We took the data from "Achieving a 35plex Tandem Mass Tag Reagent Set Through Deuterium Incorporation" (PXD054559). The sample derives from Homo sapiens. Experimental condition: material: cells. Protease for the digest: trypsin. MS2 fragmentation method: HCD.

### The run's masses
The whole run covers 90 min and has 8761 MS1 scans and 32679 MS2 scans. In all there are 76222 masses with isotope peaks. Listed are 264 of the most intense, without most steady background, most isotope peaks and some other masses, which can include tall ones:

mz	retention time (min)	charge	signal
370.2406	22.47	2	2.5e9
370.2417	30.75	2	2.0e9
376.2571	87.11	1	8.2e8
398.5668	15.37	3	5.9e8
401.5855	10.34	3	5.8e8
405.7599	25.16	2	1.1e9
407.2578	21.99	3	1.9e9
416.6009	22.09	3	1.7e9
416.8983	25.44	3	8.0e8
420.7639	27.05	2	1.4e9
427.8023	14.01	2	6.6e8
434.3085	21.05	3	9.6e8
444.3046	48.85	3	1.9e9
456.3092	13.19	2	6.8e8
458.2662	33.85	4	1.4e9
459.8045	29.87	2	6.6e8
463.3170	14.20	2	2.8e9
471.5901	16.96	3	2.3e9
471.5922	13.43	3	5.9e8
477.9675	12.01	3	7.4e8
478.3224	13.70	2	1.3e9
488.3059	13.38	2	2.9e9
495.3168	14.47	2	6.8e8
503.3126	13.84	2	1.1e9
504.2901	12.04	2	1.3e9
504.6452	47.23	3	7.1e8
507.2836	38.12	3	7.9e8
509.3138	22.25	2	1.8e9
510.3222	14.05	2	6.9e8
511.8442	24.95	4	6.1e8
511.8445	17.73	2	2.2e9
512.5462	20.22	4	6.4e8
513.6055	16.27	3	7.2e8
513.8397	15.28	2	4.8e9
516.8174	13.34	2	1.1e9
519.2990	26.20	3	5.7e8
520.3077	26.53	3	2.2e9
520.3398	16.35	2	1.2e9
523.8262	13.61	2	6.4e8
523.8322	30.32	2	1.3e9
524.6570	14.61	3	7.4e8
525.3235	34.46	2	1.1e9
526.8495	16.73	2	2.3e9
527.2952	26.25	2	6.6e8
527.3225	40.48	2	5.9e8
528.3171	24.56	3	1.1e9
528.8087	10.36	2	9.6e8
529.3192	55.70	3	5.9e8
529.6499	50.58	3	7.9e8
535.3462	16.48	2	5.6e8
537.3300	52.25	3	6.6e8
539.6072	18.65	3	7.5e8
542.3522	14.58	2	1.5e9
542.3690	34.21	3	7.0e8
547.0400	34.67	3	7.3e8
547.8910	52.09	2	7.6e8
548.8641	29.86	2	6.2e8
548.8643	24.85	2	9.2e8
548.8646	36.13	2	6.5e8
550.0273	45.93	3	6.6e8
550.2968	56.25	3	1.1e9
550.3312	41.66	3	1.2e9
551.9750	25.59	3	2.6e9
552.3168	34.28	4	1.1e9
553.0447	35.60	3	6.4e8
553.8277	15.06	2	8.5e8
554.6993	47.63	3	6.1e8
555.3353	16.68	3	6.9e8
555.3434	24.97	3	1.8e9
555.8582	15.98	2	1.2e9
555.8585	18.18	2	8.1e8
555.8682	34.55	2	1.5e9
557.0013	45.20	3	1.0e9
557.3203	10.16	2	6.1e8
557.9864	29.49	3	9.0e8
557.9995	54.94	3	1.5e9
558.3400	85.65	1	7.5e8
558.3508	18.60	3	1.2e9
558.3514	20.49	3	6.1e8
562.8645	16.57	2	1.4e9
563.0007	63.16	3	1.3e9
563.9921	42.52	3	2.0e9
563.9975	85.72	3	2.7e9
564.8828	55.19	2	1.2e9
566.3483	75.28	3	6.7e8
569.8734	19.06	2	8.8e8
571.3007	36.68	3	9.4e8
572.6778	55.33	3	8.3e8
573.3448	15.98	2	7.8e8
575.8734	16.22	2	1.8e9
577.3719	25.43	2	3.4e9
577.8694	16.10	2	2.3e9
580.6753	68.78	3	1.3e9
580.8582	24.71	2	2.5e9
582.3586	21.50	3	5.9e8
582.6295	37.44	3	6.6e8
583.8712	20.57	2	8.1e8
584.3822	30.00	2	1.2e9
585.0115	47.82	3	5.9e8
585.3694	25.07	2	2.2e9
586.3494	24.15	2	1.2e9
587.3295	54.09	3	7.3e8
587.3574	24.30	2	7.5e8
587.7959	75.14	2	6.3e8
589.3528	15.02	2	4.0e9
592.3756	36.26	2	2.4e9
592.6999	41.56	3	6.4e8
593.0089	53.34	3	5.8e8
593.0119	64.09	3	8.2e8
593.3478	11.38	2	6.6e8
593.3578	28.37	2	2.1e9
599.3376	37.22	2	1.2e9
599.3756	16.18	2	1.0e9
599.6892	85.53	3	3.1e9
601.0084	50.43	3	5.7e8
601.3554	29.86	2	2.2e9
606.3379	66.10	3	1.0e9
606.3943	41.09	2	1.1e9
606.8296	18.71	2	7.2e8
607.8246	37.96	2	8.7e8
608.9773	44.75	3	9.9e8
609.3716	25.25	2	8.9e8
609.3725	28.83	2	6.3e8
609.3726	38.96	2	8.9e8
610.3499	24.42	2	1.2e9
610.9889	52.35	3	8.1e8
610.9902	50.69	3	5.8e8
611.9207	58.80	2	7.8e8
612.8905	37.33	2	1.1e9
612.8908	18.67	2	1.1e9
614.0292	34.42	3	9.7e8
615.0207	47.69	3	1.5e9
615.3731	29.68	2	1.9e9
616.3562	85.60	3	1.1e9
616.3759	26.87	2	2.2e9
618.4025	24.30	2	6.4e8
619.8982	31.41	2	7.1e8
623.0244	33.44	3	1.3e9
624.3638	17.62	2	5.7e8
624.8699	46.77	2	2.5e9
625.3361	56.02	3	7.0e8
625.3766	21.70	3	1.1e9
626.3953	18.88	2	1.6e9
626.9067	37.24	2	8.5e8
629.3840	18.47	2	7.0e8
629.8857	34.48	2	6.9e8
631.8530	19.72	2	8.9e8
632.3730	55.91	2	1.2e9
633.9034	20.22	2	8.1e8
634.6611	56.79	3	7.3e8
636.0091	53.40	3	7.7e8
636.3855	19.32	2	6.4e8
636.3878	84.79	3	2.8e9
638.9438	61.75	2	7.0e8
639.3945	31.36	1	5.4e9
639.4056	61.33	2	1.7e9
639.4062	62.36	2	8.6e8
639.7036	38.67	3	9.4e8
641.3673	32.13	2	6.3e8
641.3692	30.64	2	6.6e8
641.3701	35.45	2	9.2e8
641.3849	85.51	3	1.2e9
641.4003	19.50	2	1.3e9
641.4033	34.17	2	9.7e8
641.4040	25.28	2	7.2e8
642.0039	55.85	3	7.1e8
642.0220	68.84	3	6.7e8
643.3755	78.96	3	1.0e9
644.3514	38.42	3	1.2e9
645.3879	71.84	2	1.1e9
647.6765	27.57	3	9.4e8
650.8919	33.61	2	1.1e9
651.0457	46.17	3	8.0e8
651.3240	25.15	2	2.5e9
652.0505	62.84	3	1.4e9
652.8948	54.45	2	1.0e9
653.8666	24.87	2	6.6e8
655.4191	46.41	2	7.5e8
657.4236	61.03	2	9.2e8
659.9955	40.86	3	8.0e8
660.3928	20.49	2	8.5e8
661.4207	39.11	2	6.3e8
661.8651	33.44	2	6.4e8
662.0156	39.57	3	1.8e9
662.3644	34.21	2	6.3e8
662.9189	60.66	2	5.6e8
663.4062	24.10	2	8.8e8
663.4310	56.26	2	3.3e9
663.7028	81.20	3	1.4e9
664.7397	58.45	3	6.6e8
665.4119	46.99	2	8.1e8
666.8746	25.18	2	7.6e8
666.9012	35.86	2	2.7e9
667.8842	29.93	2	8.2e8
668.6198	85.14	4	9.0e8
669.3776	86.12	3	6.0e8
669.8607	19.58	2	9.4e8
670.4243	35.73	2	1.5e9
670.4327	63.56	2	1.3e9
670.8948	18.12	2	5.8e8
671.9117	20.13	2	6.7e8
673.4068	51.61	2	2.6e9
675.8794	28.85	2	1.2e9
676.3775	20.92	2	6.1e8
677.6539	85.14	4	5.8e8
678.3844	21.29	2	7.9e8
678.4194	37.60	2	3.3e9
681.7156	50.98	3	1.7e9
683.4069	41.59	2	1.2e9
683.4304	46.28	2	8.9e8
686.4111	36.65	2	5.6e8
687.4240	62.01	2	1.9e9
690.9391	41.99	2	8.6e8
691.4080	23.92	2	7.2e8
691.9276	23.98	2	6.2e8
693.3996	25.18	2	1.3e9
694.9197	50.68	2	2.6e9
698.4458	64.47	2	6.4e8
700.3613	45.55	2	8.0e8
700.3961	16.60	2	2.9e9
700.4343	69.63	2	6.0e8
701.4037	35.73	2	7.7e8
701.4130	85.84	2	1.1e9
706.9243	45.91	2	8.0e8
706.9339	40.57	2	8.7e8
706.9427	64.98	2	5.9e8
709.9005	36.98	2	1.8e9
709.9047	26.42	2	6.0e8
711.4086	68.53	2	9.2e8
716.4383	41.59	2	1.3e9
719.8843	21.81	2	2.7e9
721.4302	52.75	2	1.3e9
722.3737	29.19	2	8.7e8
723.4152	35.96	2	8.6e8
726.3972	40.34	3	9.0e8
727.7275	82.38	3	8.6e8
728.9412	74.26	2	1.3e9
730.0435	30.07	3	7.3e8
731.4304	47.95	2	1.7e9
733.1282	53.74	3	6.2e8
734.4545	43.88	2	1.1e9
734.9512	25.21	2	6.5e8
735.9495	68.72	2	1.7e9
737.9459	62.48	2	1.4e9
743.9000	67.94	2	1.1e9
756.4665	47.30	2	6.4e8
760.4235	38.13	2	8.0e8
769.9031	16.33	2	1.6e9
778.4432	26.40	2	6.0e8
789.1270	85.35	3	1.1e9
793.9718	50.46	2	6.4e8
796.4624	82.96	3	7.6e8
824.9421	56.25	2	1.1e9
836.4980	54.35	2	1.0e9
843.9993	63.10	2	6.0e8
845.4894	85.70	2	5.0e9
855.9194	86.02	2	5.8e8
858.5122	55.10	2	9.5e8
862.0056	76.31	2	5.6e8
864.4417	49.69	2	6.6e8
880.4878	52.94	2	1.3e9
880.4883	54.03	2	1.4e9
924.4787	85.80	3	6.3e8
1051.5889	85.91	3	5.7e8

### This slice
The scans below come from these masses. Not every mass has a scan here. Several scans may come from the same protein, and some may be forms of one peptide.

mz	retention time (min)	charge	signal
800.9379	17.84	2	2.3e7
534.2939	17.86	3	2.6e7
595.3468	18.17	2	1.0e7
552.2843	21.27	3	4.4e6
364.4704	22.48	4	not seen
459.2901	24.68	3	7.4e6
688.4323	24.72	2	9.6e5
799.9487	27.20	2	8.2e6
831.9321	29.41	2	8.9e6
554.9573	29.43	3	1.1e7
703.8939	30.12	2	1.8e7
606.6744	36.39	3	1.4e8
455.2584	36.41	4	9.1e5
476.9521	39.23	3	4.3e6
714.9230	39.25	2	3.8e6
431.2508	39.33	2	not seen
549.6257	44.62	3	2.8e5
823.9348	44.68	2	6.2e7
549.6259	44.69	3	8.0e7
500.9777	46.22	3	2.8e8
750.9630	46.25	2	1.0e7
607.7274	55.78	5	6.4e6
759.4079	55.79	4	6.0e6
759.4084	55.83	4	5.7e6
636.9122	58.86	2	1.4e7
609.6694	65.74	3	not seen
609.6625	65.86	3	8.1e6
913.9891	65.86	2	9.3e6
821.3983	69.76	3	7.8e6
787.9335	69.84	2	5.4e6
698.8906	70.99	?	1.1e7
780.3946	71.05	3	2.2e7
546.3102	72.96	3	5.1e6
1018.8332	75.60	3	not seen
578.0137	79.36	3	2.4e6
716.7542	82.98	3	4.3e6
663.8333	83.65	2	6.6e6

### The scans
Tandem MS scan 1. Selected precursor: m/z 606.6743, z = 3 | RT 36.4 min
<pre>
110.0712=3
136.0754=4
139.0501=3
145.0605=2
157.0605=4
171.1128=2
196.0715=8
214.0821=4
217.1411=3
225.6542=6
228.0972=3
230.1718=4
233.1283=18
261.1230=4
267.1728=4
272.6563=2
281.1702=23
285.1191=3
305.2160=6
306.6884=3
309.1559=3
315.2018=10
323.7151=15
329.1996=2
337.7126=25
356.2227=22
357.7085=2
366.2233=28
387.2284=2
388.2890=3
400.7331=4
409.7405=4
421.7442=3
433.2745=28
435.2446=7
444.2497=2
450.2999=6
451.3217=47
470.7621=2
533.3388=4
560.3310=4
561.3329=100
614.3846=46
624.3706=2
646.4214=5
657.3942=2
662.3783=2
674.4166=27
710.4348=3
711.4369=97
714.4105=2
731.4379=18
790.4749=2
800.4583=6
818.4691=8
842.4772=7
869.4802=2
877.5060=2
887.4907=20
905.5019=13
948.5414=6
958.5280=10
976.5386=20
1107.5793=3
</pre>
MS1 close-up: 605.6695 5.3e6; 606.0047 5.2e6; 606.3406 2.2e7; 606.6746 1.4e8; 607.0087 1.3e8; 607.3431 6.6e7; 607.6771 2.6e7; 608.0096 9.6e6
Hits:
#1 (+304.21)-QQIGSSAMPYK(+304.21) (confidence 99%)
Source protein: Adenylosuccinate lyase (ADSL, P30566)
Peak annotations: y1 = 451.3217, y2 = 614.3846, y3 = 711.4369, y3++ = 356.2227, y4 = 842.4772, y4++ = 421.7442, b1 = 433.2745, b2 = 561.3329, b3 = 674.4166, b4 = 731.4379, b5 = 818.4691, b6 = 905.5019, b7 = 976.5386, b8 = 1107.5793, b3-NH3 = 657.3942, b4-NH3 = 714.4105, b5-H2O = 800.4583, b6-H2O = 887.4907, b7-H2O = 958.5280, a2 = 533.3388, a3 = 646.4214, a5 = 790.4749, a6 = 877.5060, a7 = 948.5414, int(GS) = 145.0605, int(IG) = 171.1128, int(PY-CO) = 233.1283, int(PY) = 261.1230, immonium Y = 136.0754, cleaved tag = 305.2160

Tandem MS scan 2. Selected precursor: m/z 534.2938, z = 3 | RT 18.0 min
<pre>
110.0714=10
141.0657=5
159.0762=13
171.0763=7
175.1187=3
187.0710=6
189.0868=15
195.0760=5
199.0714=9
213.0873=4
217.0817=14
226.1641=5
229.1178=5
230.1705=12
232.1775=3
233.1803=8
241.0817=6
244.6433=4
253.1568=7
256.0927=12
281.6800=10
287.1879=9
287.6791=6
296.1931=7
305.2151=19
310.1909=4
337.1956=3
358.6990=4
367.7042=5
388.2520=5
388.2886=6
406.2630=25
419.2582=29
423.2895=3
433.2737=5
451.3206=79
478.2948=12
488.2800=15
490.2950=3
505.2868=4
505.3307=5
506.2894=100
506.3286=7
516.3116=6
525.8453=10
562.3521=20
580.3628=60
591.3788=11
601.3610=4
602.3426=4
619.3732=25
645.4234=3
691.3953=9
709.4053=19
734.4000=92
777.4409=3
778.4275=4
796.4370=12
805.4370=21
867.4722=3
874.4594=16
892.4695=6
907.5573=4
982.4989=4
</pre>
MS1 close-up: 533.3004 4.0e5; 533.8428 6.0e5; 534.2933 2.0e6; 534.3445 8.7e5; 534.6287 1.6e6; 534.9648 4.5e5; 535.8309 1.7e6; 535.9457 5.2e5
Hits:
#1 (+304.21)-NSIDASEEK(+304.21) (confidence 99%)
Source protein: Lymphoid-specific helicase (HELLS, Q9NRZ9)
Peak annotations: y1 = 451.3206, y1++ = 226.1641, y2 = 580.3628, y3 = 709.4053, y4 = 796.4370, y5 = 867.4722, y6 = 982.4989, b1 = 419.2582, b2 = 506.2894, b3 = 619.3732, b4 = 734.4000, b5 = 805.4370, b6 = 892.4695, y2-H2O = 562.3521, y2-H2O++ = 281.6800, y3-H2O = 691.3953, y4-H2O = 778.4275, b2-H2O = 488.2800, b3-H2O = 601.3610, b3-NH3 = 602.3426, b6-H2O = 874.4594, a2 = 478.2948, a3 = 591.3788, a5 = 777.4409, int(AS-H2O) = 141.0657, int(AS) = 159.0762, int(DA) = 187.0710, int(SE-CO) = 189.0868, int(SE-H2O) = 199.0714, int(SE) = 217.0817, int(ID) = 229.1178, cleaved tag = 305.2151

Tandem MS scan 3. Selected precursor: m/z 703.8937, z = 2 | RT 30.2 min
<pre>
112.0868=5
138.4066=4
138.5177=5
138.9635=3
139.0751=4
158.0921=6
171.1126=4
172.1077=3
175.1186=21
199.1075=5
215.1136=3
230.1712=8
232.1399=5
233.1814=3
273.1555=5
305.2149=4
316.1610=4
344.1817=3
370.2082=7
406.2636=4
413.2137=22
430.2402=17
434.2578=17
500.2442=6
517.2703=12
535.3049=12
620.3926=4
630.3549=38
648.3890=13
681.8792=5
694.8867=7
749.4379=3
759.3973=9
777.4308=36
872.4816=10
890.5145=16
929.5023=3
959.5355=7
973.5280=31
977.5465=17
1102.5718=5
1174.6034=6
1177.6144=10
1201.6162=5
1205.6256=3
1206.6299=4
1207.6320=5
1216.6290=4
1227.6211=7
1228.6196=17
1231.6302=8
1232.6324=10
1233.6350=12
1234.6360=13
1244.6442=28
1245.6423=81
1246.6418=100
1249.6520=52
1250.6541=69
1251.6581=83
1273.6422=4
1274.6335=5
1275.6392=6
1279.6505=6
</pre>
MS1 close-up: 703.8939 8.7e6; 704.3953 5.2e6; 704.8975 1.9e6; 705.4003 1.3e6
Hits:
#1 (+304.21)-ETIELSPTGR (confidence 99%)
Source protein: Lymphoid-specific helicase (HELLS, Q9NRZ9)
Peak annotations: y1 = 175.1186, y2 = 232.1399, y4 = 430.2402, y5 = 517.2703, y6 = 630.3549, y7 = 759.3973, y8 = 872.4816, y9 = 973.5280, b1 = 434.2578, b2 = 535.3049, b3 = 648.3890, b4 = 777.4308, b5 = 890.5145, b6 = 977.5465, y1-NH3 = 158.0921, y2-NH3 = 215.1136, y3-NH3 = 316.1610, y4-NH3 = 413.2137, y5-NH3 = 500.2442, b6-H2O = 959.5355, a1 = 406.2636, a3 = 620.3926, a4 = 749.4379, precursor-H2O++ = 694.8867, int(TIE) = 344.1817, immonium R-NH3 = 112.0868, cleaved tag = 305.2149

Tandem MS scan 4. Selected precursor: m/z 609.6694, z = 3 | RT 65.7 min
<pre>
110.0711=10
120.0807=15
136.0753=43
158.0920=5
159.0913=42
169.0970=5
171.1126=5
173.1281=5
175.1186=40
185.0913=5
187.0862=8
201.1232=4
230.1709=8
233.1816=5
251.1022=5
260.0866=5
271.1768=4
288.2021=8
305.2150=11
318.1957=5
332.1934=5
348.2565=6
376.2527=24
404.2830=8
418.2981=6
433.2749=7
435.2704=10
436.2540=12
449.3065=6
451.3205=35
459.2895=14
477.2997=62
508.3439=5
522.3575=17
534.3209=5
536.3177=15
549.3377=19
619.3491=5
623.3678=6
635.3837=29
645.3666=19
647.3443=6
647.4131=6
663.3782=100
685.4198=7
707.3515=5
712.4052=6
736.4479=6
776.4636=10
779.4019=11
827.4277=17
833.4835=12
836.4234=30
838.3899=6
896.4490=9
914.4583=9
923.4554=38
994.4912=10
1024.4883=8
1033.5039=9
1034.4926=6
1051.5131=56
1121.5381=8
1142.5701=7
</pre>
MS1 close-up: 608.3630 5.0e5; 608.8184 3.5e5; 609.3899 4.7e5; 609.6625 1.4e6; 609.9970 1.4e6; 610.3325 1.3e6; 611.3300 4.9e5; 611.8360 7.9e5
Hits:
#1 (+304.21)-ATWIGASGDQTFLR (confidence 90%)
Source protein: E3 ubiquitin-protein ligase MYCBP2 (MYCBP2, O75592)
Peak annotations: y1 = 175.1186, y2 = 288.2021, y3 = 435.2704, y4 = 536.3177, y6 = 779.4019, y7 = 836.4234, y8 = 923.4554, y9 = 994.4912, y10 = 1051.5131, b1 = 376.2527, b2 = 477.2997, b3 = 663.3782, b4 = 776.4636, b5 = 833.4835, y1-NH3 = 158.0920, y2-NH3 = 271.1768, y5-NH3 = 647.3443, y10-H2O = 1033.5039, y10-NH3 = 1034.4926, b2-H2O = 459.2895, b3-H2O = 645.3666, a1 = 348.2565, a2 = 449.3065, a3 = 635.3837, int(IG) = 171.1126, int(SGD) = 260.0866, immonium F = 120.0807, immonium W = 159.0913, cleaved tag = 305.2150

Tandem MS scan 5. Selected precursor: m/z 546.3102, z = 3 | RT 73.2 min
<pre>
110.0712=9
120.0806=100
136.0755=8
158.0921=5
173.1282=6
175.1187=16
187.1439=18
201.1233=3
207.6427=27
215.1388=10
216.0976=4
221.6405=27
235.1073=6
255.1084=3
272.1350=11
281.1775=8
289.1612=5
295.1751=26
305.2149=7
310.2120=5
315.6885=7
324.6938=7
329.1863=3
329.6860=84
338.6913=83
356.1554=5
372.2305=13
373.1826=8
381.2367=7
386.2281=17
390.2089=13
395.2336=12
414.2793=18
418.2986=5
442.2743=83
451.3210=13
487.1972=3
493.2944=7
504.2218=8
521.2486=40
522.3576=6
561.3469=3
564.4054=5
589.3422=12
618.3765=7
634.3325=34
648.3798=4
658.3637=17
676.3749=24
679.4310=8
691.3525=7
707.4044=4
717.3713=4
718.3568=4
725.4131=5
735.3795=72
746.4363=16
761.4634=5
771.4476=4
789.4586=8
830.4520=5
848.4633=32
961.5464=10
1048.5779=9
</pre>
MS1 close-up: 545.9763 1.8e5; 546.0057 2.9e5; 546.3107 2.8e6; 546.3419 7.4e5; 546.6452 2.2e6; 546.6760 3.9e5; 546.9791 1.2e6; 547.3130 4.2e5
Hits:
#1 (+304.21)-HFSLLTIMTNR (confidence 99%)
Source protein: Vitamin D-binding protein (GC, Q3MHN5, Bos taurus), a common contaminant
Peak annotations: y1 = 175.1187, y2 = 289.1612, y3 = 390.2089, y4 = 521.2486, y5 = 634.3325, y6 = 735.3795, y7 = 848.4633, y8 = 961.5464, y9 = 1048.5779, b1 = 442.2743, b1++ = 221.6405, b2 = 589.3422, b2++ = 295.1751, b3 = 676.3749, b3++ = 338.6913, b4 = 789.4586, b4++ = 395.2336, y1-NH3 = 158.0921, y2-NH3 = 272.1350, y3-NH3 = 373.1826, y4-NH3 = 504.2218, y6-H2O = 717.3713, y6-NH3 = 718.3568, y7-H2O = 830.4520, b3-H2O = 658.3637, b3-H2O++ = 329.6860, b4-H2O = 771.4476, b4-H2O++ = 386.2281, b6-H2O++ = 493.2944, a1 = 414.2793, a2 = 561.3469, a3 = 648.3798, a4 = 761.4634, int(SL-CO) = 173.1282, int(LT-CO) = 187.1439, int(SL) = 201.1233, int(LT) = 215.1388, int(TN) = 216.0976, int(FS) = 235.1073, immonium H = 110.0712, immonium F = 120.0806, cleaved tag = 305.2149

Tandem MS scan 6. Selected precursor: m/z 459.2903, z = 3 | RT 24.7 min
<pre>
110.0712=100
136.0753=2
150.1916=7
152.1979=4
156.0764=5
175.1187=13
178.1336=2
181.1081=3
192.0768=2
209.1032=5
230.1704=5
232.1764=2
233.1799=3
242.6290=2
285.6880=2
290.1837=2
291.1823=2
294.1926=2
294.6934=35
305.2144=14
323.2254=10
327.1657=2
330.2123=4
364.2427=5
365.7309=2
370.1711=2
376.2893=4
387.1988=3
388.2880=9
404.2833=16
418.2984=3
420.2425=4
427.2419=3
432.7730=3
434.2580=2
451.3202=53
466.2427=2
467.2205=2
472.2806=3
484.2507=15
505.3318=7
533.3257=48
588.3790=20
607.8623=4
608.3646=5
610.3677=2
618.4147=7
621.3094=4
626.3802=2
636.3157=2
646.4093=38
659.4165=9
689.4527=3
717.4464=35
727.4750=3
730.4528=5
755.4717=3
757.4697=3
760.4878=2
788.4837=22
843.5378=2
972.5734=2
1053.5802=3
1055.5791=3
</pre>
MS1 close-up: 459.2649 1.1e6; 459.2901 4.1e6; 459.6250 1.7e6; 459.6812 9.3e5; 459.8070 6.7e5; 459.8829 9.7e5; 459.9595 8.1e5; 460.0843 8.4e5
Hits:
#1 (+304.21)-VELAAHK(+304.21) (confidence 99%)
Source protein: Sulfhydryl oxidase 2 (QSOX2, Q6ZRP7)
Peak annotations: y1 = 451.3202, y2 = 588.3790, y2++ = 294.6934, y3 = 659.4165, y3++ = 330.2123, y4 = 730.4528, y4++ = 365.7309, y5 = 843.5378, y6 = 972.5734, b1 = 404.2833, b2 = 533.3257, b3 = 646.4093, b4 = 717.4464, b5 = 788.4837, a1 = 376.2893, a2 = 505.3318, a3 = 618.4147, a4 = 689.4527, a5 = 760.4878, int(AH-CO) = 181.1081, int(AH) = 209.1032, immonium H = 110.0712, cleaved tag = 305.2144

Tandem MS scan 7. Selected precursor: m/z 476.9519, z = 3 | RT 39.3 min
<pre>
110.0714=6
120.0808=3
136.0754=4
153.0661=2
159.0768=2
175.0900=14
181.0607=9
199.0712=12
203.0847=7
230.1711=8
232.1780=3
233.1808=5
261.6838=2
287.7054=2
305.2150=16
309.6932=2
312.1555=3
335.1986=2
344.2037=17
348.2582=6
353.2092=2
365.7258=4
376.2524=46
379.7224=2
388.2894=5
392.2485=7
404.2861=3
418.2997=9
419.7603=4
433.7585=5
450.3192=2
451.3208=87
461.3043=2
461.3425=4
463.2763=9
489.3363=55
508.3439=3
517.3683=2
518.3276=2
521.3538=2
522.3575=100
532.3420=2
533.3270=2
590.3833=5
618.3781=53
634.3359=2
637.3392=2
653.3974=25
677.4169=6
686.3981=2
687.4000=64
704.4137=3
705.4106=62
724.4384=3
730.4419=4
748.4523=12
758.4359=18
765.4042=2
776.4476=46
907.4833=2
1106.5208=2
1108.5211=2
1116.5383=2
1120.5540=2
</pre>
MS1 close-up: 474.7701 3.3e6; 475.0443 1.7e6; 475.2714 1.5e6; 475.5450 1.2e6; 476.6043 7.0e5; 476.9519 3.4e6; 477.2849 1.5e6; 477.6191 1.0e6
Hits:
#1 (+304.21)-ALESAMAK(+304.21) (confidence 99%)
Source protein: Ras GTPase-activating-like protein IQGAP3 (IQGAP3, Q86VI3)
Peak annotations: y1 = 451.3208, y2 = 522.3575, y2++ = 261.6838, y3 = 653.3974, y4 = 724.4384, b1 = 376.2524, b2 = 489.3363, b3 = 618.3781, b4 = 705.4106, b5 = 776.4476, b6 = 907.4833, b4-H2O = 687.4000, b5-H2O = 758.4359, a1 = 348.2582, a2 = 461.3425, a3 = 590.3833, a4 = 677.4169, a5 = 748.4523, int(SA) = 159.0768, int(AM-CO) = 175.0900, int(AM) = 203.0847, cleaved tag = 305.2150

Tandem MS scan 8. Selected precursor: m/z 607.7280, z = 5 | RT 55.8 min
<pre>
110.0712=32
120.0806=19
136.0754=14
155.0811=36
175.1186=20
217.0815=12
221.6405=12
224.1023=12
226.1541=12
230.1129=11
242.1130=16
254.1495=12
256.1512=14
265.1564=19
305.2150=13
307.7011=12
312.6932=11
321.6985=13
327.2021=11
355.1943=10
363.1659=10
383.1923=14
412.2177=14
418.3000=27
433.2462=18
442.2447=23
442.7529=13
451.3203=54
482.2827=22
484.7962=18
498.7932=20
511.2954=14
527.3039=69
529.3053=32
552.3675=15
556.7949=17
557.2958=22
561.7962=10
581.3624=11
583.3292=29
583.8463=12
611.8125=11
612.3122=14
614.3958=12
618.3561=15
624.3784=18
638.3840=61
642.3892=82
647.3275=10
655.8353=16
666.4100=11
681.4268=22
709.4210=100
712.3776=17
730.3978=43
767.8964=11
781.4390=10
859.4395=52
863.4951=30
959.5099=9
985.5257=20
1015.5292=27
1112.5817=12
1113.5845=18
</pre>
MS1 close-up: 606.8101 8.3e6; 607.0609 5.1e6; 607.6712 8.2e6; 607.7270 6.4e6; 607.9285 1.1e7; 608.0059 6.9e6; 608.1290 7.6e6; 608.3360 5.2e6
Hits:
#1 (+304.21)-HSLPSGLGLSETQITSHGFDNTK(+304.21) (confidence 99%)
Source protein: Arfaptin-1 (ARFIP1, P53367)
Peak annotations: y1 = 451.3203, y2 = 552.3675, y3 = 666.4100, y4 = 781.4390, y6 = 985.5257, y7++ = 561.7962, y9++ = 655.8353, y10++ = 712.3776, b1++ = 221.6405, b2 = 529.3053, b2++ = 265.1564, b3 = 642.3892, b3++ = 321.6985, b7++ = 498.7932, b8++ = 527.3039, b9++ = 583.8463, y9-NH3++ = 647.3275, y11-NH3++ = 767.8964, b2-H2O = 511.2954, b2-H2O++ = 256.1512, b3-H2O = 624.3784, b3-H2O++ = 312.6932, b6-H2O++ = 433.2462, b10-H2O++ = 618.3561, a3 = 614.3958, int(SE) = 217.0815, int(PSG-H2O) = 224.1023, int(TQ) = 230.1129, int(PSG) = 242.1130, int(PSGLG) = 412.2177, immonium H = 110.0712, immonium F = 120.0806, cleaved tag = 305.2150

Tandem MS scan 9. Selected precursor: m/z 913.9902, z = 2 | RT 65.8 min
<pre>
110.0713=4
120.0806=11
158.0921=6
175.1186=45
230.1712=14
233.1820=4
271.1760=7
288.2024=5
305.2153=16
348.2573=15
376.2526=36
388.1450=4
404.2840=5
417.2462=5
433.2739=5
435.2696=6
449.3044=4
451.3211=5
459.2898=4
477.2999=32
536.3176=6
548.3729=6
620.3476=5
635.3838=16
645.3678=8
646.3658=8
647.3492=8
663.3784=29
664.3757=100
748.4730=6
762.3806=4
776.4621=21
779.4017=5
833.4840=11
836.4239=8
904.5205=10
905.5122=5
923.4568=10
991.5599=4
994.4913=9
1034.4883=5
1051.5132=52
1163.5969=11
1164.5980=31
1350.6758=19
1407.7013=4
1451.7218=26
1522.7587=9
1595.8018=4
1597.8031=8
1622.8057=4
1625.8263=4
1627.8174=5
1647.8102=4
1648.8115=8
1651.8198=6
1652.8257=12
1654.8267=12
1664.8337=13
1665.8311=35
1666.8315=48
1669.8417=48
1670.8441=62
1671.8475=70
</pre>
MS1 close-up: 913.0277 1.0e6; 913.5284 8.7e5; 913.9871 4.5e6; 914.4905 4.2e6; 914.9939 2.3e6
The same neutral mass as scan 4, in a different charge state and at about the same time. Shared peaks include that scan's y2, y3, y4, y6, y7, y8, y9 and y10.
Hits:
#1 (+304.21)-ATWIGASGDQTFLR (confidence 99%)
Source protein: E3 ubiquitin-protein ligase MYCBP2 (MYCBP2, O75592)
Peak annotations: y1 = 175.1186, y2 = 288.2024, y3 = 435.2696, y4 = 536.3176, y5 = 664.3757, y6 = 779.4017, y7 = 836.4239, y8 = 923.4568, y9 = 994.4913, y10 = 1051.5132, y11 = 1164.5980, y12 = 1350.6758, y13 = 1451.7218, b1 = 376.2526, b2 = 477.2999, b3 = 663.3784, b4 = 776.4621, b5 = 833.4840, b6 = 904.5205, b7 = 991.5599, b9 = 1163.5969, y1-NH3 = 158.0921, y2-NH3 = 271.1760, y5-H2O = 646.3658, y5-NH3 = 647.3492, y6-NH3 = 762.3806, y10-NH3 = 1034.4883, b2-H2O = 459.2898, b3-H2O = 645.3678, b12-NH3 = 1522.7587, a1 = 348.2573, a2 = 449.3044, a3 = 635.3838, int(SGDQ) = 388.1450, immonium F = 120.0806, cleaved tag = 305.2153

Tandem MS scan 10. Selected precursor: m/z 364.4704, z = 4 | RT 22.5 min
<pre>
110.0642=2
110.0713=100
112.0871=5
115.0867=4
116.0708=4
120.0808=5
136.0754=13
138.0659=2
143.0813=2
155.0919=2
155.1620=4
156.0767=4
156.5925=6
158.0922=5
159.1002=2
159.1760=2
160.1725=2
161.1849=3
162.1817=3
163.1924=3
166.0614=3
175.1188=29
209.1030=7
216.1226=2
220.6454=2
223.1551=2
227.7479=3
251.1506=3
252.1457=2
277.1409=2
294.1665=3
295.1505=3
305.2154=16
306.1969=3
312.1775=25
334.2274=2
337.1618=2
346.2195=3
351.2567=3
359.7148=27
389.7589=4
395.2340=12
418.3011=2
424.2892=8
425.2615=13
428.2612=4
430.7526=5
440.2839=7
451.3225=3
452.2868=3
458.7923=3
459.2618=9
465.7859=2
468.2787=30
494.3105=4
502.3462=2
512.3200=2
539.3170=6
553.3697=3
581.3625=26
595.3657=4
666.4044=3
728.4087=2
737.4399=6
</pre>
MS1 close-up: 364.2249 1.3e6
Hits:
#1 (+304.21)-YIHAAGIIHR (confidence 99%)
Source protein: Mitogen-activated protein kinase 12 (MAPK12, P53778)
Peak annotations: y1 = 175.1188, y2 = 312.1775, y2++ = 156.5925, y3 = 425.2615, y5 = 595.3657, y6 = 666.4044, y7 = 737.4399, b1 = 468.2787, b2 = 581.3625, b3++ = 359.7148, b4++ = 395.2340, b5++ = 430.7526, b6++ = 459.2618, y1-NH3 = 158.0922, y2-H2O = 294.1665, y2-NH3 = 295.1505, a1 = 440.2839, a2 = 553.3697, int(AA-CO) = 115.0867, int(AA) = 143.0813, int(HA) = 209.1030, int(IH-CO) = 223.1551, int(IH) = 251.1506, int(HAAG) = 337.1618, immonium H = 110.0713, immonium R-NH3 = 112.0871, immonium Y = 136.0754, cleaved tag = 305.2154

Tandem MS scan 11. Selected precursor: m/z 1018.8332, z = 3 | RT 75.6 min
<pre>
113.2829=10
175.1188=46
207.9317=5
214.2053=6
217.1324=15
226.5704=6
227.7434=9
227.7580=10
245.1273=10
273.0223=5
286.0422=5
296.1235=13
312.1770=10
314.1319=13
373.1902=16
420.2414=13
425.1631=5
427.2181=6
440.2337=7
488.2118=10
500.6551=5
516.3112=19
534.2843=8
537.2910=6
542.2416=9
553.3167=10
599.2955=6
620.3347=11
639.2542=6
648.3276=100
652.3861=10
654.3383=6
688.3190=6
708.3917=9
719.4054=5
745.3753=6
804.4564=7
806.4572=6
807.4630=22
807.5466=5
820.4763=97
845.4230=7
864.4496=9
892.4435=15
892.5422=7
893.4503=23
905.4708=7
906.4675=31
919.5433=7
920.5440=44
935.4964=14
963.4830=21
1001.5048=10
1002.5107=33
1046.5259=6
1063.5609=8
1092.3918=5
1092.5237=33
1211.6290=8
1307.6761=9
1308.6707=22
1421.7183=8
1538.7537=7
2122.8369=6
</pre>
Hits:
#1 (+304.21)-DGGNPFAEPSELDNPFQDPAVIQHR (confidence 99%)
Source protein: Secretory carrier-associated membrane protein 3 (SCAMP3, O14828)
Peak annotations: y1 = 175.1188, y2 = 312.1770, y3 = 440.2337, y4 = 553.3167, y5 = 652.3861, y7 = 820.4763, y8 = 935.4964, y9 = 1063.5609, y11 = 1307.6761, y11++ = 654.3383, y12 = 1421.7183, b1 = 420.2414, b3 = 534.2843, b4 = 648.3276, b5 = 745.3753, b6 = 892.4435, b7 = 963.4830, b8 = 1092.5237, a6 = 864.4496, int(PF-CO) = 217.1324, int(PF) = 245.1273, int(EPS-H2O) = 296.1235, int(EPS) = 314.1319, int(PSEL) = 427.2181, int(PFQD) = 488.2118, int(PSELD) = 542.2416

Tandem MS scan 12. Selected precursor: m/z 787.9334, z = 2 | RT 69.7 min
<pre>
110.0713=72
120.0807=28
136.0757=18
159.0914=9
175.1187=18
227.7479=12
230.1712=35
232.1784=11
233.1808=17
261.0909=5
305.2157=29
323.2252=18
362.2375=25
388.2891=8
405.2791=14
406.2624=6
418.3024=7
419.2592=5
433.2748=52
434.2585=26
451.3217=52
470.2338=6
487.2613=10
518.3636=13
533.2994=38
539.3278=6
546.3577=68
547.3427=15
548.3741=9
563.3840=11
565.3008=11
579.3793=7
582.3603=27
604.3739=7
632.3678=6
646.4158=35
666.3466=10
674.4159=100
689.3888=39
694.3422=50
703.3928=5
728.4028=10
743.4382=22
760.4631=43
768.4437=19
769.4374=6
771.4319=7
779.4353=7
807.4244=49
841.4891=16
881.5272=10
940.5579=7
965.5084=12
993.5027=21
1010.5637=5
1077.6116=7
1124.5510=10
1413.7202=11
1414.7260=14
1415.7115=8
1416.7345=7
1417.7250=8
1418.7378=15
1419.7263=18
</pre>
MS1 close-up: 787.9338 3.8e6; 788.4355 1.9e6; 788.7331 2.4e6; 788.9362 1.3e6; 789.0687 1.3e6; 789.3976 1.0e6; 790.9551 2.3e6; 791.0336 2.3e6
Hits:
#1 (+304.21)-EMELWMK(+304.21) (confidence 99%)
Source protein: Pleckstrin homology domain-containing family A member 5 (PLEKHA5, Q9HAU0)
Peak annotations: y1 = 451.3217, y2 = 582.3603, y3 = 768.4437, y4 = 881.5272, y5 = 1010.5637, b1 = 434.2585, b2 = 565.3008, b3 = 694.3422, b4 = 807.4244, b5 = 993.5027, b6 = 1124.5510, a1 = 406.2624, a3 = 666.3466, a4 = 779.4353, a5 = 965.5084, immonium W = 159.0914, cleaved tag = 305.2157

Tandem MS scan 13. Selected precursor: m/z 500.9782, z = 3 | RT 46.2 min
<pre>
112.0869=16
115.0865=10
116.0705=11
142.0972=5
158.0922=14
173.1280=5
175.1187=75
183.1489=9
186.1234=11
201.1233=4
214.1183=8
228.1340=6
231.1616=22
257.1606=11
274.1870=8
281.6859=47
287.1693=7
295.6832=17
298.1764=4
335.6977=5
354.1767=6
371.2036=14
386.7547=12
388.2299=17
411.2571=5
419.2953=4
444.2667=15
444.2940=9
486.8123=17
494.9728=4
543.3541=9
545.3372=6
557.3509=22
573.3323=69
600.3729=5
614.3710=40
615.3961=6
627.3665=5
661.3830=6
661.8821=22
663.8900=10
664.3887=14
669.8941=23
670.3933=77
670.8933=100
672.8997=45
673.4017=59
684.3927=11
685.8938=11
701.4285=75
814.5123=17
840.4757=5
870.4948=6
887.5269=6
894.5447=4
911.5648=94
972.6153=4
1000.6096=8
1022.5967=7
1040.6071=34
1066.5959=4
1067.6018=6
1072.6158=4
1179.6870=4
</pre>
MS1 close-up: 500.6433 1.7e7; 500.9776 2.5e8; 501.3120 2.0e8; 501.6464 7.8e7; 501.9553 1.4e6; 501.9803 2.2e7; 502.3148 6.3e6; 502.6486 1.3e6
Hits:
#1 (+304.21)-REPLSLINVR (confidence 99%)
Source protein: Serine/threonine-protein phosphatase PGAM5, mitochondrial (PGAM5, Q96HS1)
Peak annotations: y1 = 175.1187, y2 = 274.1870, y3 = 388.2299, y6 = 701.4285, y7 = 814.5123, y8 = 911.5648, y9 = 1040.6071, b1++ = 231.1616, b2++ = 295.6832, b5 = 887.5269, b5++ = 444.2667, b6 = 1000.6096, b7++ = 557.3509, b8++ = 614.3710, y1-NH3 = 158.0922, y2-NH3 = 257.1606, y3-NH3 = 371.2036, y8-NH3 = 894.5447, y9-H2O = 1022.5967, b2-NH3 = 573.3323, b2-NH3++ = 287.1693, b3-NH3++ = 335.6977, b5-NH3 = 870.4948, a6 = 972.6153, precursor-H2O+++ = 494.9728, int(LS-CO) = 173.1280, int(NV-CO) = 186.1234, int(LS) = 201.1233, int(NV) = 214.1183, int(IN) = 228.1340, int(PLS) = 298.1764, int(PLSL) = 411.2571, immonium R-NH3 = 112.0869

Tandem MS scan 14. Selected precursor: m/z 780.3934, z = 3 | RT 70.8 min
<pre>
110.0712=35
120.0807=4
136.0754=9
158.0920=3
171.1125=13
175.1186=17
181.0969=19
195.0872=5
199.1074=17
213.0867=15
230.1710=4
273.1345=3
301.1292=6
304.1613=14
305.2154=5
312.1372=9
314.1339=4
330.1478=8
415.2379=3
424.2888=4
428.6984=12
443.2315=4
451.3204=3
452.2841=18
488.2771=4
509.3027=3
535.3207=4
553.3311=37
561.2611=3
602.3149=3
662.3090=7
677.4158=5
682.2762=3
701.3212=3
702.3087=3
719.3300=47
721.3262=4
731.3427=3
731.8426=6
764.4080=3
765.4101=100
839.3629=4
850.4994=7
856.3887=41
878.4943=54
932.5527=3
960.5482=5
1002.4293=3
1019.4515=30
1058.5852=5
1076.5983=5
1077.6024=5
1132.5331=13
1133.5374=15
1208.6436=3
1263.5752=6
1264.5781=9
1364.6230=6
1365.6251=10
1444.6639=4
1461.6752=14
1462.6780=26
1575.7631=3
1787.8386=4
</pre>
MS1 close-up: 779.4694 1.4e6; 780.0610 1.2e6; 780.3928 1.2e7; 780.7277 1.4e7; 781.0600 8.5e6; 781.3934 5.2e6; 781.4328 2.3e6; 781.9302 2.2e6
Hits:
#1 (+304.21)-FTPDIPTMLYHGTQEER (confidence 99%)
Source protein: Lymphoid-specific helicase (HELLS, Q9NRZ9)
Peak annotations: y1 = 175.1186, y2 = 304.1613, y4 = 561.2611, y5 = 662.3090, y6 = 719.3300, y7 = 856.3887, y7++ = 428.6984, y8 = 1019.4515, y9 = 1132.5331, y10 = 1263.5752, y11 = 1364.6230, y12 = 1461.6752, y12++ = 731.3427, b1 = 452.2841, b2 = 553.3311, b4 = 765.4101, b5 = 878.4943, b7 = 1076.5983, y1-NH3 = 158.0920, y6-H2O = 701.3212, y6-NH3 = 702.3087, y7-NH3 = 839.3629, y8-NH3 = 1002.4293, b2-H2O = 535.3207, b7-H2O = 1058.5852, a1 = 424.2888, a5 = 850.4994, int(TP-CO) = 171.1125, int(TP-H2O) = 181.0969, int(HG) = 195.0872, int(TP) = 199.1074, int(PD) = 213.0867, int(YH-CO) = 273.1345, int(YH) = 301.1292, int(PTM-H2O) = 312.1372, int(TPD) = 314.1339, int(PTM) = 330.1478, int(IPTM) = 443.2315, immonium H = 110.0712, immonium F = 120.0807, immonium Y = 136.0754, cleaved tag = 305.2154, y12++ iso1 = 731.8426, b7 iso1 = 1077.6024, y9 iso1 = 1133.5374, y10 iso1 = 1264.5781

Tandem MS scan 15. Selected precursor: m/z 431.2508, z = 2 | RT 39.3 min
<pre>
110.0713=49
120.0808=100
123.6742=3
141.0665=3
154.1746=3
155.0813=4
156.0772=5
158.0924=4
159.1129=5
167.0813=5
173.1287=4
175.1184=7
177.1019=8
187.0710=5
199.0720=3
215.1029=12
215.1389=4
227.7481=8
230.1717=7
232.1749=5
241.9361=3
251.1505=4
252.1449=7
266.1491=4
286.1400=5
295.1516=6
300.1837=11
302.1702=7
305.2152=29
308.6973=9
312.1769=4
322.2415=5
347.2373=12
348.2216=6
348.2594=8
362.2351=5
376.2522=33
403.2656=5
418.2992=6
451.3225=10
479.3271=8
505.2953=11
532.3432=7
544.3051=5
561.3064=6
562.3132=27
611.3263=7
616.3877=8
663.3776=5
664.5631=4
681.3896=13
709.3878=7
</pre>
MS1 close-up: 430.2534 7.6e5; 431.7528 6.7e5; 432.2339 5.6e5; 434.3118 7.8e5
Hits: unassigned

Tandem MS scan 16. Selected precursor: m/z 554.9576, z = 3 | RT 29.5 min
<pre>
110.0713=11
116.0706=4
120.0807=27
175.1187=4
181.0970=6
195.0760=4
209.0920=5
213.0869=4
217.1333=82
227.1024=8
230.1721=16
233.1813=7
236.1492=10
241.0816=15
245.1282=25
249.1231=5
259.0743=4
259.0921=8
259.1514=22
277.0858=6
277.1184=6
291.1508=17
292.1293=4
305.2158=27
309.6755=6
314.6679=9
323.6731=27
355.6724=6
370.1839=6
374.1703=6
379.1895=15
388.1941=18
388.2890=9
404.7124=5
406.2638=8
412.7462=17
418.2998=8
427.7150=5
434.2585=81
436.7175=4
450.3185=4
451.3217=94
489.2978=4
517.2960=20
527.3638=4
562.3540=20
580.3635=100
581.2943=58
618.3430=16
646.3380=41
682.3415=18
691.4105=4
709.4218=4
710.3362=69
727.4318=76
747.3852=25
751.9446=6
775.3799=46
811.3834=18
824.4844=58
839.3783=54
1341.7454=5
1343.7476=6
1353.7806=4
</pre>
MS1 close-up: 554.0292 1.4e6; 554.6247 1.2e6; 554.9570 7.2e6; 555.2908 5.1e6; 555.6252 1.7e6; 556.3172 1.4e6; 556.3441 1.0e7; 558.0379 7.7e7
Hits:
#1 (+304.21)-EM(+15.99)EEPFEK(+304.21) (confidence 99%)
Source protein: Adenylosuccinate lyase (ADSL, P30566)
Peak annotations: y1 = 451.3217, y2 = 580.3635, y3 = 727.4318, y4 = 824.4844, y4++ = 412.7462, b1 = 434.2585, b2 = 581.2943, b3 = 710.3362, b4 = 839.3783, y2-H2O = 562.3540, y3-H2O = 709.4218, b2-CH4SO = 517.2960, b3-CH4SO = 646.3380, b4-CH4SO = 775.3799, a1 = 406.2638, a3 = 682.3415, a4 = 811.3834, int(EP-H2O) = 209.0920, int(PF-CO) = 217.1333, int(EP) = 227.1024, int(EE-H2O) = 241.0816, int(PF) = 245.1282, int(FE-CO) = 249.1231, int(M(+15.99)E-H2O) = 259.0743, int(EE) = 259.0921, int(M(+15.99)E) = 277.0858, int(FE) = 277.1184, int(EPF) = 374.1703, immonium F = 120.0807, cleaved tag = 305.2158

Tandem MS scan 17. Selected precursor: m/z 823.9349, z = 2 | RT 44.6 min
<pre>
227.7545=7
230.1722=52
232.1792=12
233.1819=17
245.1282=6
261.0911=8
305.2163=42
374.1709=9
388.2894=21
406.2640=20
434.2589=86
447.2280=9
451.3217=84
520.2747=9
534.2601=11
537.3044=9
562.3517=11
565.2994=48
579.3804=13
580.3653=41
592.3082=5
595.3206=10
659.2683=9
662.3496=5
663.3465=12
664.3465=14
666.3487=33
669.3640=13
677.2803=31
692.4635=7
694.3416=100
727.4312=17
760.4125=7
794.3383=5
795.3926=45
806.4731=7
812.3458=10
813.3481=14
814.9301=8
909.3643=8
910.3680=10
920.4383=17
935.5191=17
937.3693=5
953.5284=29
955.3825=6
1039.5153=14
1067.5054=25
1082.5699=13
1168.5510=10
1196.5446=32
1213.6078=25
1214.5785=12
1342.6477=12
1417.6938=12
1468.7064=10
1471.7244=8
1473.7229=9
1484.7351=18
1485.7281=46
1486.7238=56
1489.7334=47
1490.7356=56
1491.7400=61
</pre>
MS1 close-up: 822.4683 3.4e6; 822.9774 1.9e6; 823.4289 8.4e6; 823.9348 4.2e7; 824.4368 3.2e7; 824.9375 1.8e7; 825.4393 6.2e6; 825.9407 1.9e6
Relative to scan 16, this peptide measures about 16.00 Da lighter. The peaks in common include that scan's b1, y1, y2 and y3. Moved by the same mass: that scan's b2 to 565.2994, b3 to 694.3416.
Hits:
#1 (+304.21)-EMEEPFEK(+304.21) (confidence 99%)
Source protein: Adenylosuccinate lyase (ADSL, P30566)
Peak annotations: y1 = 451.3217, y2 = 580.3653, y3 = 727.4312, y5 = 953.5284, y6 = 1082.5699, y7 = 1213.6078, b1 = 434.2589, b2 = 565.2994, b3 = 694.3416, b5 = 920.4383, b6 = 1067.5054, b7 = 1196.5446, y2-H2O = 562.3517, y4-H2O = 806.4731, y5-H2O = 935.5191, a1 = 406.2640, a2 = 537.3044, a3 = 666.3487, a6 = 1039.5153, a7 = 1168.5510, precursor-H2O++ = 814.9301, int(PF) = 245.1282, int(ME) = 261.0911, int(EPF) = 374.1709, cleaved tag = 305.2163

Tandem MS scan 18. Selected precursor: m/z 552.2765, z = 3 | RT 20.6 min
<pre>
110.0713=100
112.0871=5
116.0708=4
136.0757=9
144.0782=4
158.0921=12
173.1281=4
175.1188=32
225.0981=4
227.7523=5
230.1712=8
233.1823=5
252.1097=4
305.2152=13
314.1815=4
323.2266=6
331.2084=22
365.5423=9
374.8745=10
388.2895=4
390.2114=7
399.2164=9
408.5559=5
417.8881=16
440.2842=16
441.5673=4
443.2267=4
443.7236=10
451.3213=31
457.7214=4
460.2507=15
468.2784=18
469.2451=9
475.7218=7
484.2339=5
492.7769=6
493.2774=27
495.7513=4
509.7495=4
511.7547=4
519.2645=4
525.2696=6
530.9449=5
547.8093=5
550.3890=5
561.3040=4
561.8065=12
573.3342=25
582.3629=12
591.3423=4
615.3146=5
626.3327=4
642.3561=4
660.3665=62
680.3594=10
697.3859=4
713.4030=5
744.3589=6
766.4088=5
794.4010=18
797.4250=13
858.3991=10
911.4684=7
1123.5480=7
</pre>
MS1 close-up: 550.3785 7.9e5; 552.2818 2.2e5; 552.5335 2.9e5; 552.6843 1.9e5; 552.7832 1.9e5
Hits:
#1 (+304.21)-YM(+15.99)ENHSIEGVR (confidence 99%)
Source protein: Pre-mRNA-processing factor 39 (PRPF39, Q86UA1)
Peak annotations: y1 = 175.1188, y3 = 331.2084, y4 = 460.2507, y5 = 573.3342, y6 = 660.3665, y7 = 797.4250, y7++ = 399.2164, y8 = 911.4684, b1 = 468.2784, b2 = 615.3146, b3 = 744.3589, b4 = 858.3991, y1-NH3 = 158.0921, y3-NH3 = 314.1815, y4-NH3 = 443.2267, y6-H2O = 642.3561, y7-H2O++ = 390.2114, y9-H2O++ = 511.7547, y10-CH4SO = 1123.5480, b3-CH4SO = 680.3594, b4-CH4SO = 794.4010, a1 = 440.2842, precursor-CH4SO+++ = 530.9449, int(HS) = 225.0981, int(NH) = 252.1097, immonium H = 110.0713, immonium R-NH3 = 112.0871, immonium Y = 136.0757, cleaved tag = 305.2152

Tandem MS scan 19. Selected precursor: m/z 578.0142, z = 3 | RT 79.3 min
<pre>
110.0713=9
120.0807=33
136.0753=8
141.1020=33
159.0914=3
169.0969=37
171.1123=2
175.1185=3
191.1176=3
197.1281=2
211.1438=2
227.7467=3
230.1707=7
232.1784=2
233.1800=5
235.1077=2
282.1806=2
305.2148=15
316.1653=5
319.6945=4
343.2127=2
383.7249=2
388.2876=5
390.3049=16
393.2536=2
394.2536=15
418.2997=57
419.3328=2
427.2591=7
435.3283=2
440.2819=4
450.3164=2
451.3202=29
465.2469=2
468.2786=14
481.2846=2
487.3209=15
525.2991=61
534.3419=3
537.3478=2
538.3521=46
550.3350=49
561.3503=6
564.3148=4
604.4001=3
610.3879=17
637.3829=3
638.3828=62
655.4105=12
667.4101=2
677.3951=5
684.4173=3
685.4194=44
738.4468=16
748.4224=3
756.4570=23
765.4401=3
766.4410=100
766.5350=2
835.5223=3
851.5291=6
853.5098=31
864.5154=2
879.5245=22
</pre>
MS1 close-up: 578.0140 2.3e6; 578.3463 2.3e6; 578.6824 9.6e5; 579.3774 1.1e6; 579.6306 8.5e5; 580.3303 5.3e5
Hits:
#1 (+304.21)-YGLQLPAFSK(+304.21) (confidence 99%)
Source protein: Ras GTPase-activating-like protein IQGAP3 (IQGAP3, Q86VI3)
Peak annotations: y1 = 451.3202, y2 = 538.3521, y3 = 685.4194, y3++ = 343.2127, y4 = 756.4570, y5 = 853.5098, y5++ = 427.2591, b1 = 468.2786, b2 = 525.2991, b3 = 638.3828, b4 = 766.4410, b5 = 879.5245, y3-H2O = 667.4101, y4-H2O = 738.4468, a1 = 440.2819, a3 = 610.3879, a5 = 851.5291, int(PA-CO) = 141.1020, int(PA) = 169.0969, int(GL) = 171.1123, int(LP) = 211.1438, int(FS) = 235.1077, int(LPA) = 282.1806, int(PAF) = 316.1653, immonium F = 120.0807, immonium Y = 136.0753, cleaved tag = 305.2148

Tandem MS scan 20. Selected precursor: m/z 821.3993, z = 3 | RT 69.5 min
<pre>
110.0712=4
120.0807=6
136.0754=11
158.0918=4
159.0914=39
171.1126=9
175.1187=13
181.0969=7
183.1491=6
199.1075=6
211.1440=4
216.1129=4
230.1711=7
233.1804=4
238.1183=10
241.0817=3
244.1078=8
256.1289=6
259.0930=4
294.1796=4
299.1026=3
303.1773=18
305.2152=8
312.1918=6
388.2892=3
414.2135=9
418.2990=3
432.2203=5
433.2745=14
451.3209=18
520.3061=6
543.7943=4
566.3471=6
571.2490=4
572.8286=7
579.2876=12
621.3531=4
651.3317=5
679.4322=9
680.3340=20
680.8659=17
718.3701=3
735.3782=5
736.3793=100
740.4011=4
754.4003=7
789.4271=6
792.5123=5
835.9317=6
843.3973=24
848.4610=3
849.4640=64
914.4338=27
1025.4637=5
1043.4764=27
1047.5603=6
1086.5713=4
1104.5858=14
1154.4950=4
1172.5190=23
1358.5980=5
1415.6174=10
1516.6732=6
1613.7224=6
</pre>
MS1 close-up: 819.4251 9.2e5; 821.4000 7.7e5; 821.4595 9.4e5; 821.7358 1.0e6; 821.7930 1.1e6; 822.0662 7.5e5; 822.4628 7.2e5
Hits:
#1 (+304.21)-QSTDLPTGWEEAYTFEGAR (confidence 99%)
Source protein: Pleckstrin homology domain-containing family A member 5 (PLEKHA5, Q9HAU0)
Peak annotations: y1 = 175.1187, y3 = 303.1773, y4 = 432.2203, y5 = 579.2876, y6 = 680.3340, y7 = 843.3973, y8 = 914.4338, y9 = 1043.4764, y10 = 1172.5190, y11 = 1358.5980, y12 = 1415.6174, y13 = 1516.6732, y14 = 1613.7224, b1 = 433.2745, b2 = 520.3061, b3 = 621.3531, b4 = 736.3793, b5 = 849.4640, b7 = 1047.5603, b8 = 1104.5858, y1-NH3 = 158.0918, y4-H2O = 414.2135, y9-H2O = 1025.4637, b4-H2O = 718.3701, b8-H2O = 1086.5713, int(PT-CO) = 171.1126, int(PT-H2O) = 181.0969, int(LP-CO) = 183.1491, int(PT) = 199.1075, int(LP) = 211.1440, int(GW-CO) = 216.1129, int(PTG-H2O) = 238.1183, int(EE-H2O) = 241.0817, int(GW) = 244.1078, int(PTG) = 256.1289, int(EE) = 259.0930, int(LPT-H2O) = 294.1796, int(LPT) = 312.1918, int(PTGWE) = 571.2490, immonium F = 120.0807, immonium Y = 136.0754, immonium W = 159.0914, cleaved tag = 305.2152

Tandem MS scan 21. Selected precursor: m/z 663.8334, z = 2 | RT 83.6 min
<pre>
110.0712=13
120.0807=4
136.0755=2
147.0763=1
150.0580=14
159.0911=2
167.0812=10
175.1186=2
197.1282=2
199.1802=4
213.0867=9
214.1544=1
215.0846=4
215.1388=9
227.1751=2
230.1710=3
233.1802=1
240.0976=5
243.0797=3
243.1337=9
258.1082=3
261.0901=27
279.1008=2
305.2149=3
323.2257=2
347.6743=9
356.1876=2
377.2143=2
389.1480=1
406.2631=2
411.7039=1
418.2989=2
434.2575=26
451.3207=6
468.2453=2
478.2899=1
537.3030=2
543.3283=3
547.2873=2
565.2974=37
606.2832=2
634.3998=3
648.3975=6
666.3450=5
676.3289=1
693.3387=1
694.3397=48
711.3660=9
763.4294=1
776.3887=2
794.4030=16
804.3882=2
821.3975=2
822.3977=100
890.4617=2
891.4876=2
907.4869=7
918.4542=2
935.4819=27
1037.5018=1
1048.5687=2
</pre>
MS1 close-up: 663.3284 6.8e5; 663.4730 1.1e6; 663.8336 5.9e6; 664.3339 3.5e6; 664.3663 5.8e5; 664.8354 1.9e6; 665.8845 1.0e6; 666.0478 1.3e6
Hits:
#1 (+304.21)-EMEQLLEM (confidence 99%)
Source protein: Small kinetochore-associated protein (KNSTRN, Q9Y448)
Peak annotations: y1 = 150.0580, y2 = 279.1008, b1 = 434.2575, b2 = 565.2974, b3 = 694.3397, b4 = 822.3977, b5 = 935.4819, b6 = 1048.5687, y2-H2O = 261.0901, b2-H2O = 547.2873, b3-H2O = 676.3289, b4-H2O = 804.3882, b5-NH3 = 918.4542, a1 = 406.2631, a2 = 537.3030, a3 = 666.3450, a4 = 794.4030, a5 = 907.4869, int(LL-CO) = 199.1802, int(LE-CO) = 215.1388, int(LL) = 227.1751, int(EQ-H2O) = 240.0976, int(LE) = 243.1337, int(EQ) = 258.1082, int(MEQ) = 389.1480, cleaved tag = 305.2149

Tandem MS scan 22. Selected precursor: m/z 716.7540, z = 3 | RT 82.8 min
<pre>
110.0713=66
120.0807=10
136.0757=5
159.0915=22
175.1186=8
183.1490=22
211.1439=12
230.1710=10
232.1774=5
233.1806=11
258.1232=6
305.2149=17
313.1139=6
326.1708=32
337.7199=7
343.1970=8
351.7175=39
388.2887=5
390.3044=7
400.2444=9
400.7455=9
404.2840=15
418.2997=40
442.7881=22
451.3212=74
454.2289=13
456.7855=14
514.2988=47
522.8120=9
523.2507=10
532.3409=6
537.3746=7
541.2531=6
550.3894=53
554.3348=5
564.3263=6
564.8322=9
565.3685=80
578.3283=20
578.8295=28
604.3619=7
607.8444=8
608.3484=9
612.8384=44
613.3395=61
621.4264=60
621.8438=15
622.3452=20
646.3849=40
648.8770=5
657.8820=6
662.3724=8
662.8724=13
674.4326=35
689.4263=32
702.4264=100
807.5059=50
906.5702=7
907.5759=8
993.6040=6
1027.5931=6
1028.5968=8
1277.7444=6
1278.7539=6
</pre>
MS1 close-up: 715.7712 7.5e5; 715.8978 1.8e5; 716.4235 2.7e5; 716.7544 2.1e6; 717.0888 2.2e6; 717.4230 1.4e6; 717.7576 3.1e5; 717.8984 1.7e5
Hits:
#1 (+304.21)-LFHPLDQSVWAVK(+304.21) (confidence 99%)
Source protein: Oxysterol-binding protein-related protein 5 (OSBPL5, Q9H0X9)
Peak annotations: y1 = 451.3212, y2 = 550.3894, y3 = 621.4264, y4 = 807.5059, y5 = 906.5702, y6 = 993.6040, b1 = 418.2997, b2 = 565.3685, b3 = 702.4264, b3++ = 351.7175, b4++ = 400.2444, b5++ = 456.7855, b6 = 1027.5931, b6++ = 514.2988, b7++ = 578.3283, b8++ = 621.8438, b8-H2O++ = 612.8384, b9-H2O++ = 662.3724, b9-NH3++ = 662.8724, a1 = 390.3044, a2 = 537.3746, a3 = 674.4326, int(PL-CO) = 183.1490, int(PL) = 211.1439, int(WA) = 258.1232, int(PLD) = 326.1708, int(PLDQ) = 454.2289, immonium H = 110.0713, immonium F = 120.0807, immonium W = 159.0915, cleaved tag = 305.2149, b4++ iso1 = 400.7455, b8-H2O++ iso1 = 613.3395, b8++ iso1 = 622.3452, y5 iso1 = 907.5759

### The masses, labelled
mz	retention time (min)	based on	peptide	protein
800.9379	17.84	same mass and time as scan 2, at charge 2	(+304.21)-NSIDASEEK(+304.21)	HELLS
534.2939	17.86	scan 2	(+304.21)-NSIDASEEK(+304.21)	HELLS
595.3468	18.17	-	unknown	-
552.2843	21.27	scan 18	(+304.21)-YM(+15.99)ENHSIEGVR	PRPF39
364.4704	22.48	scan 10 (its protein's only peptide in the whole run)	(+304.21)-YIHAAGIIHR	MAPK12 (rests on one peptide)
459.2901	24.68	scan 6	(+304.21)-VELAAHK(+304.21)	QSOX2
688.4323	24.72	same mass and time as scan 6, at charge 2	(+304.21)-VELAAHK(+304.21)	QSOX2
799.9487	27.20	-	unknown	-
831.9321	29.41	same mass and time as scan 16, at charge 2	(+304.21)-EM(+15.99)EEPFEK(+304.21)	ADSL
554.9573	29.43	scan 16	(+304.21)-EM(+15.99)EEPFEK(+304.21)	ADSL
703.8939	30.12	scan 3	(+304.21)-ETIELSPTGR	HELLS
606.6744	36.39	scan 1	(+304.21)-QQIGSSAMPYK(+304.21)	ADSL
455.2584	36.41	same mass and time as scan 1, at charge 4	(+304.21)-QQIGSSAMPYK(+304.21)	ADSL
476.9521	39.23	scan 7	(+304.21)-ALESAMAK(+304.21)	IQGAP3
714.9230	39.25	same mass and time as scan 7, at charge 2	(+304.21)-ALESAMAK(+304.21)	IQGAP3
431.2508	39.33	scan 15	unknown	-
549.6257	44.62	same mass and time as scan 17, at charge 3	(+304.21)-EMEEPFEK(+304.21)	ADSL
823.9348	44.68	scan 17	(+304.21)-EMEEPFEK(+304.21)	ADSL
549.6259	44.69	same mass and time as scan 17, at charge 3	(+304.21)-EMEEPFEK(+304.21)	ADSL
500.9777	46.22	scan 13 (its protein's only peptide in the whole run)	(+304.21)-REPLSLINVR	PGAM5 (rests on one peptide)
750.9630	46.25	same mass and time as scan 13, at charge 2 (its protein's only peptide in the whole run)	(+304.21)-REPLSLINVR	PGAM5 (rests on one peptide)
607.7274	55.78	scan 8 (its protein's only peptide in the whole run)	(+304.21)-HSLPSGLGLSETQITSHGFDNTK(+304.21)	ARFIP1 (rests on one peptide)
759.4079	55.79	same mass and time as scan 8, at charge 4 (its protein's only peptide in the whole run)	(+304.21)-HSLPSGLGLSETQITSHGFDNTK(+304.21)	ARFIP1 (rests on one peptide)
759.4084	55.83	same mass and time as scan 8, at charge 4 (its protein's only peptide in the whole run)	(+304.21)-HSLPSGLGLSETQITSHGFDNTK(+304.21)	ARFIP1 (rests on one peptide)
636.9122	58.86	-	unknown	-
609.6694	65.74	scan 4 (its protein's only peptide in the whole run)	(+304.21)-ATWIGASGDQTFLR	MYCBP2 (rests on one peptide)
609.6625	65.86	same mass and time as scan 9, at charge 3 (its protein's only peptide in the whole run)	(+304.21)-ATWIGASGDQTFLR	MYCBP2 (rests on one peptide)
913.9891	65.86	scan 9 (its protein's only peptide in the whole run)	(+304.21)-ATWIGASGDQTFLR	MYCBP2 (rests on one peptide)
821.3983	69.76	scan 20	(+304.21)-QSTDLPTGWEEAYTFEGAR	PLEKHA5
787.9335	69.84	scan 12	(+304.21)-EMELWMK(+304.21)	PLEKHA5
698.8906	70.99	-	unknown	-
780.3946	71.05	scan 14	(+304.21)-FTPDIPTMLYHGTQEER	HELLS
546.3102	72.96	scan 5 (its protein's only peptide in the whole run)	(+304.21)-HFSLLTIMTNR	GC of Bos taurus, a contaminant (rests on one peptide)
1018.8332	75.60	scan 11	(+304.21)-DGGNPFAEPSELDNPFQDPAVIQHR	SCAMP3
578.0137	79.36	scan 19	(+304.21)-YGLQLPAFSK(+304.21)	IQGAP3
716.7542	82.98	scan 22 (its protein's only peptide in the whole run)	(+304.21)-LFHPLDQSVWAVK(+304.21)	OSBPL5 (rests on one peptide)
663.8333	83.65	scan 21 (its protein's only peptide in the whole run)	(+304.21)-EMEQLLEM	KNSTRN (rests on one peptide)

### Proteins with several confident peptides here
- Scans 1, 16 and 17: 2 peptides of Adenylosuccinate lyase (ADSL, P30566). These scans cover residues 277-295 of its 484 residues.
- Scans 2, 3 and 14: 3 peptides of Lymphoid-specific helicase (HELLS, Q9NRZ9). These scans cover residues 114-122, 293-309 and 498-507 of its 838 residues.
- Scans 7 and 19: 2 peptides of Ras GTPase-activating-like protein IQGAP3 (IQGAP3, Q86VI3). These scans cover residues 182-191 and 653-660 of its 1631 residues.
- Scans 12 and 20: 2 peptides of Pleckstrin homology domain-containing family A member 5 (PLEKHA5, Q9HAU0). These scans cover residues 54-72 and 255-261 of its 1116 residues.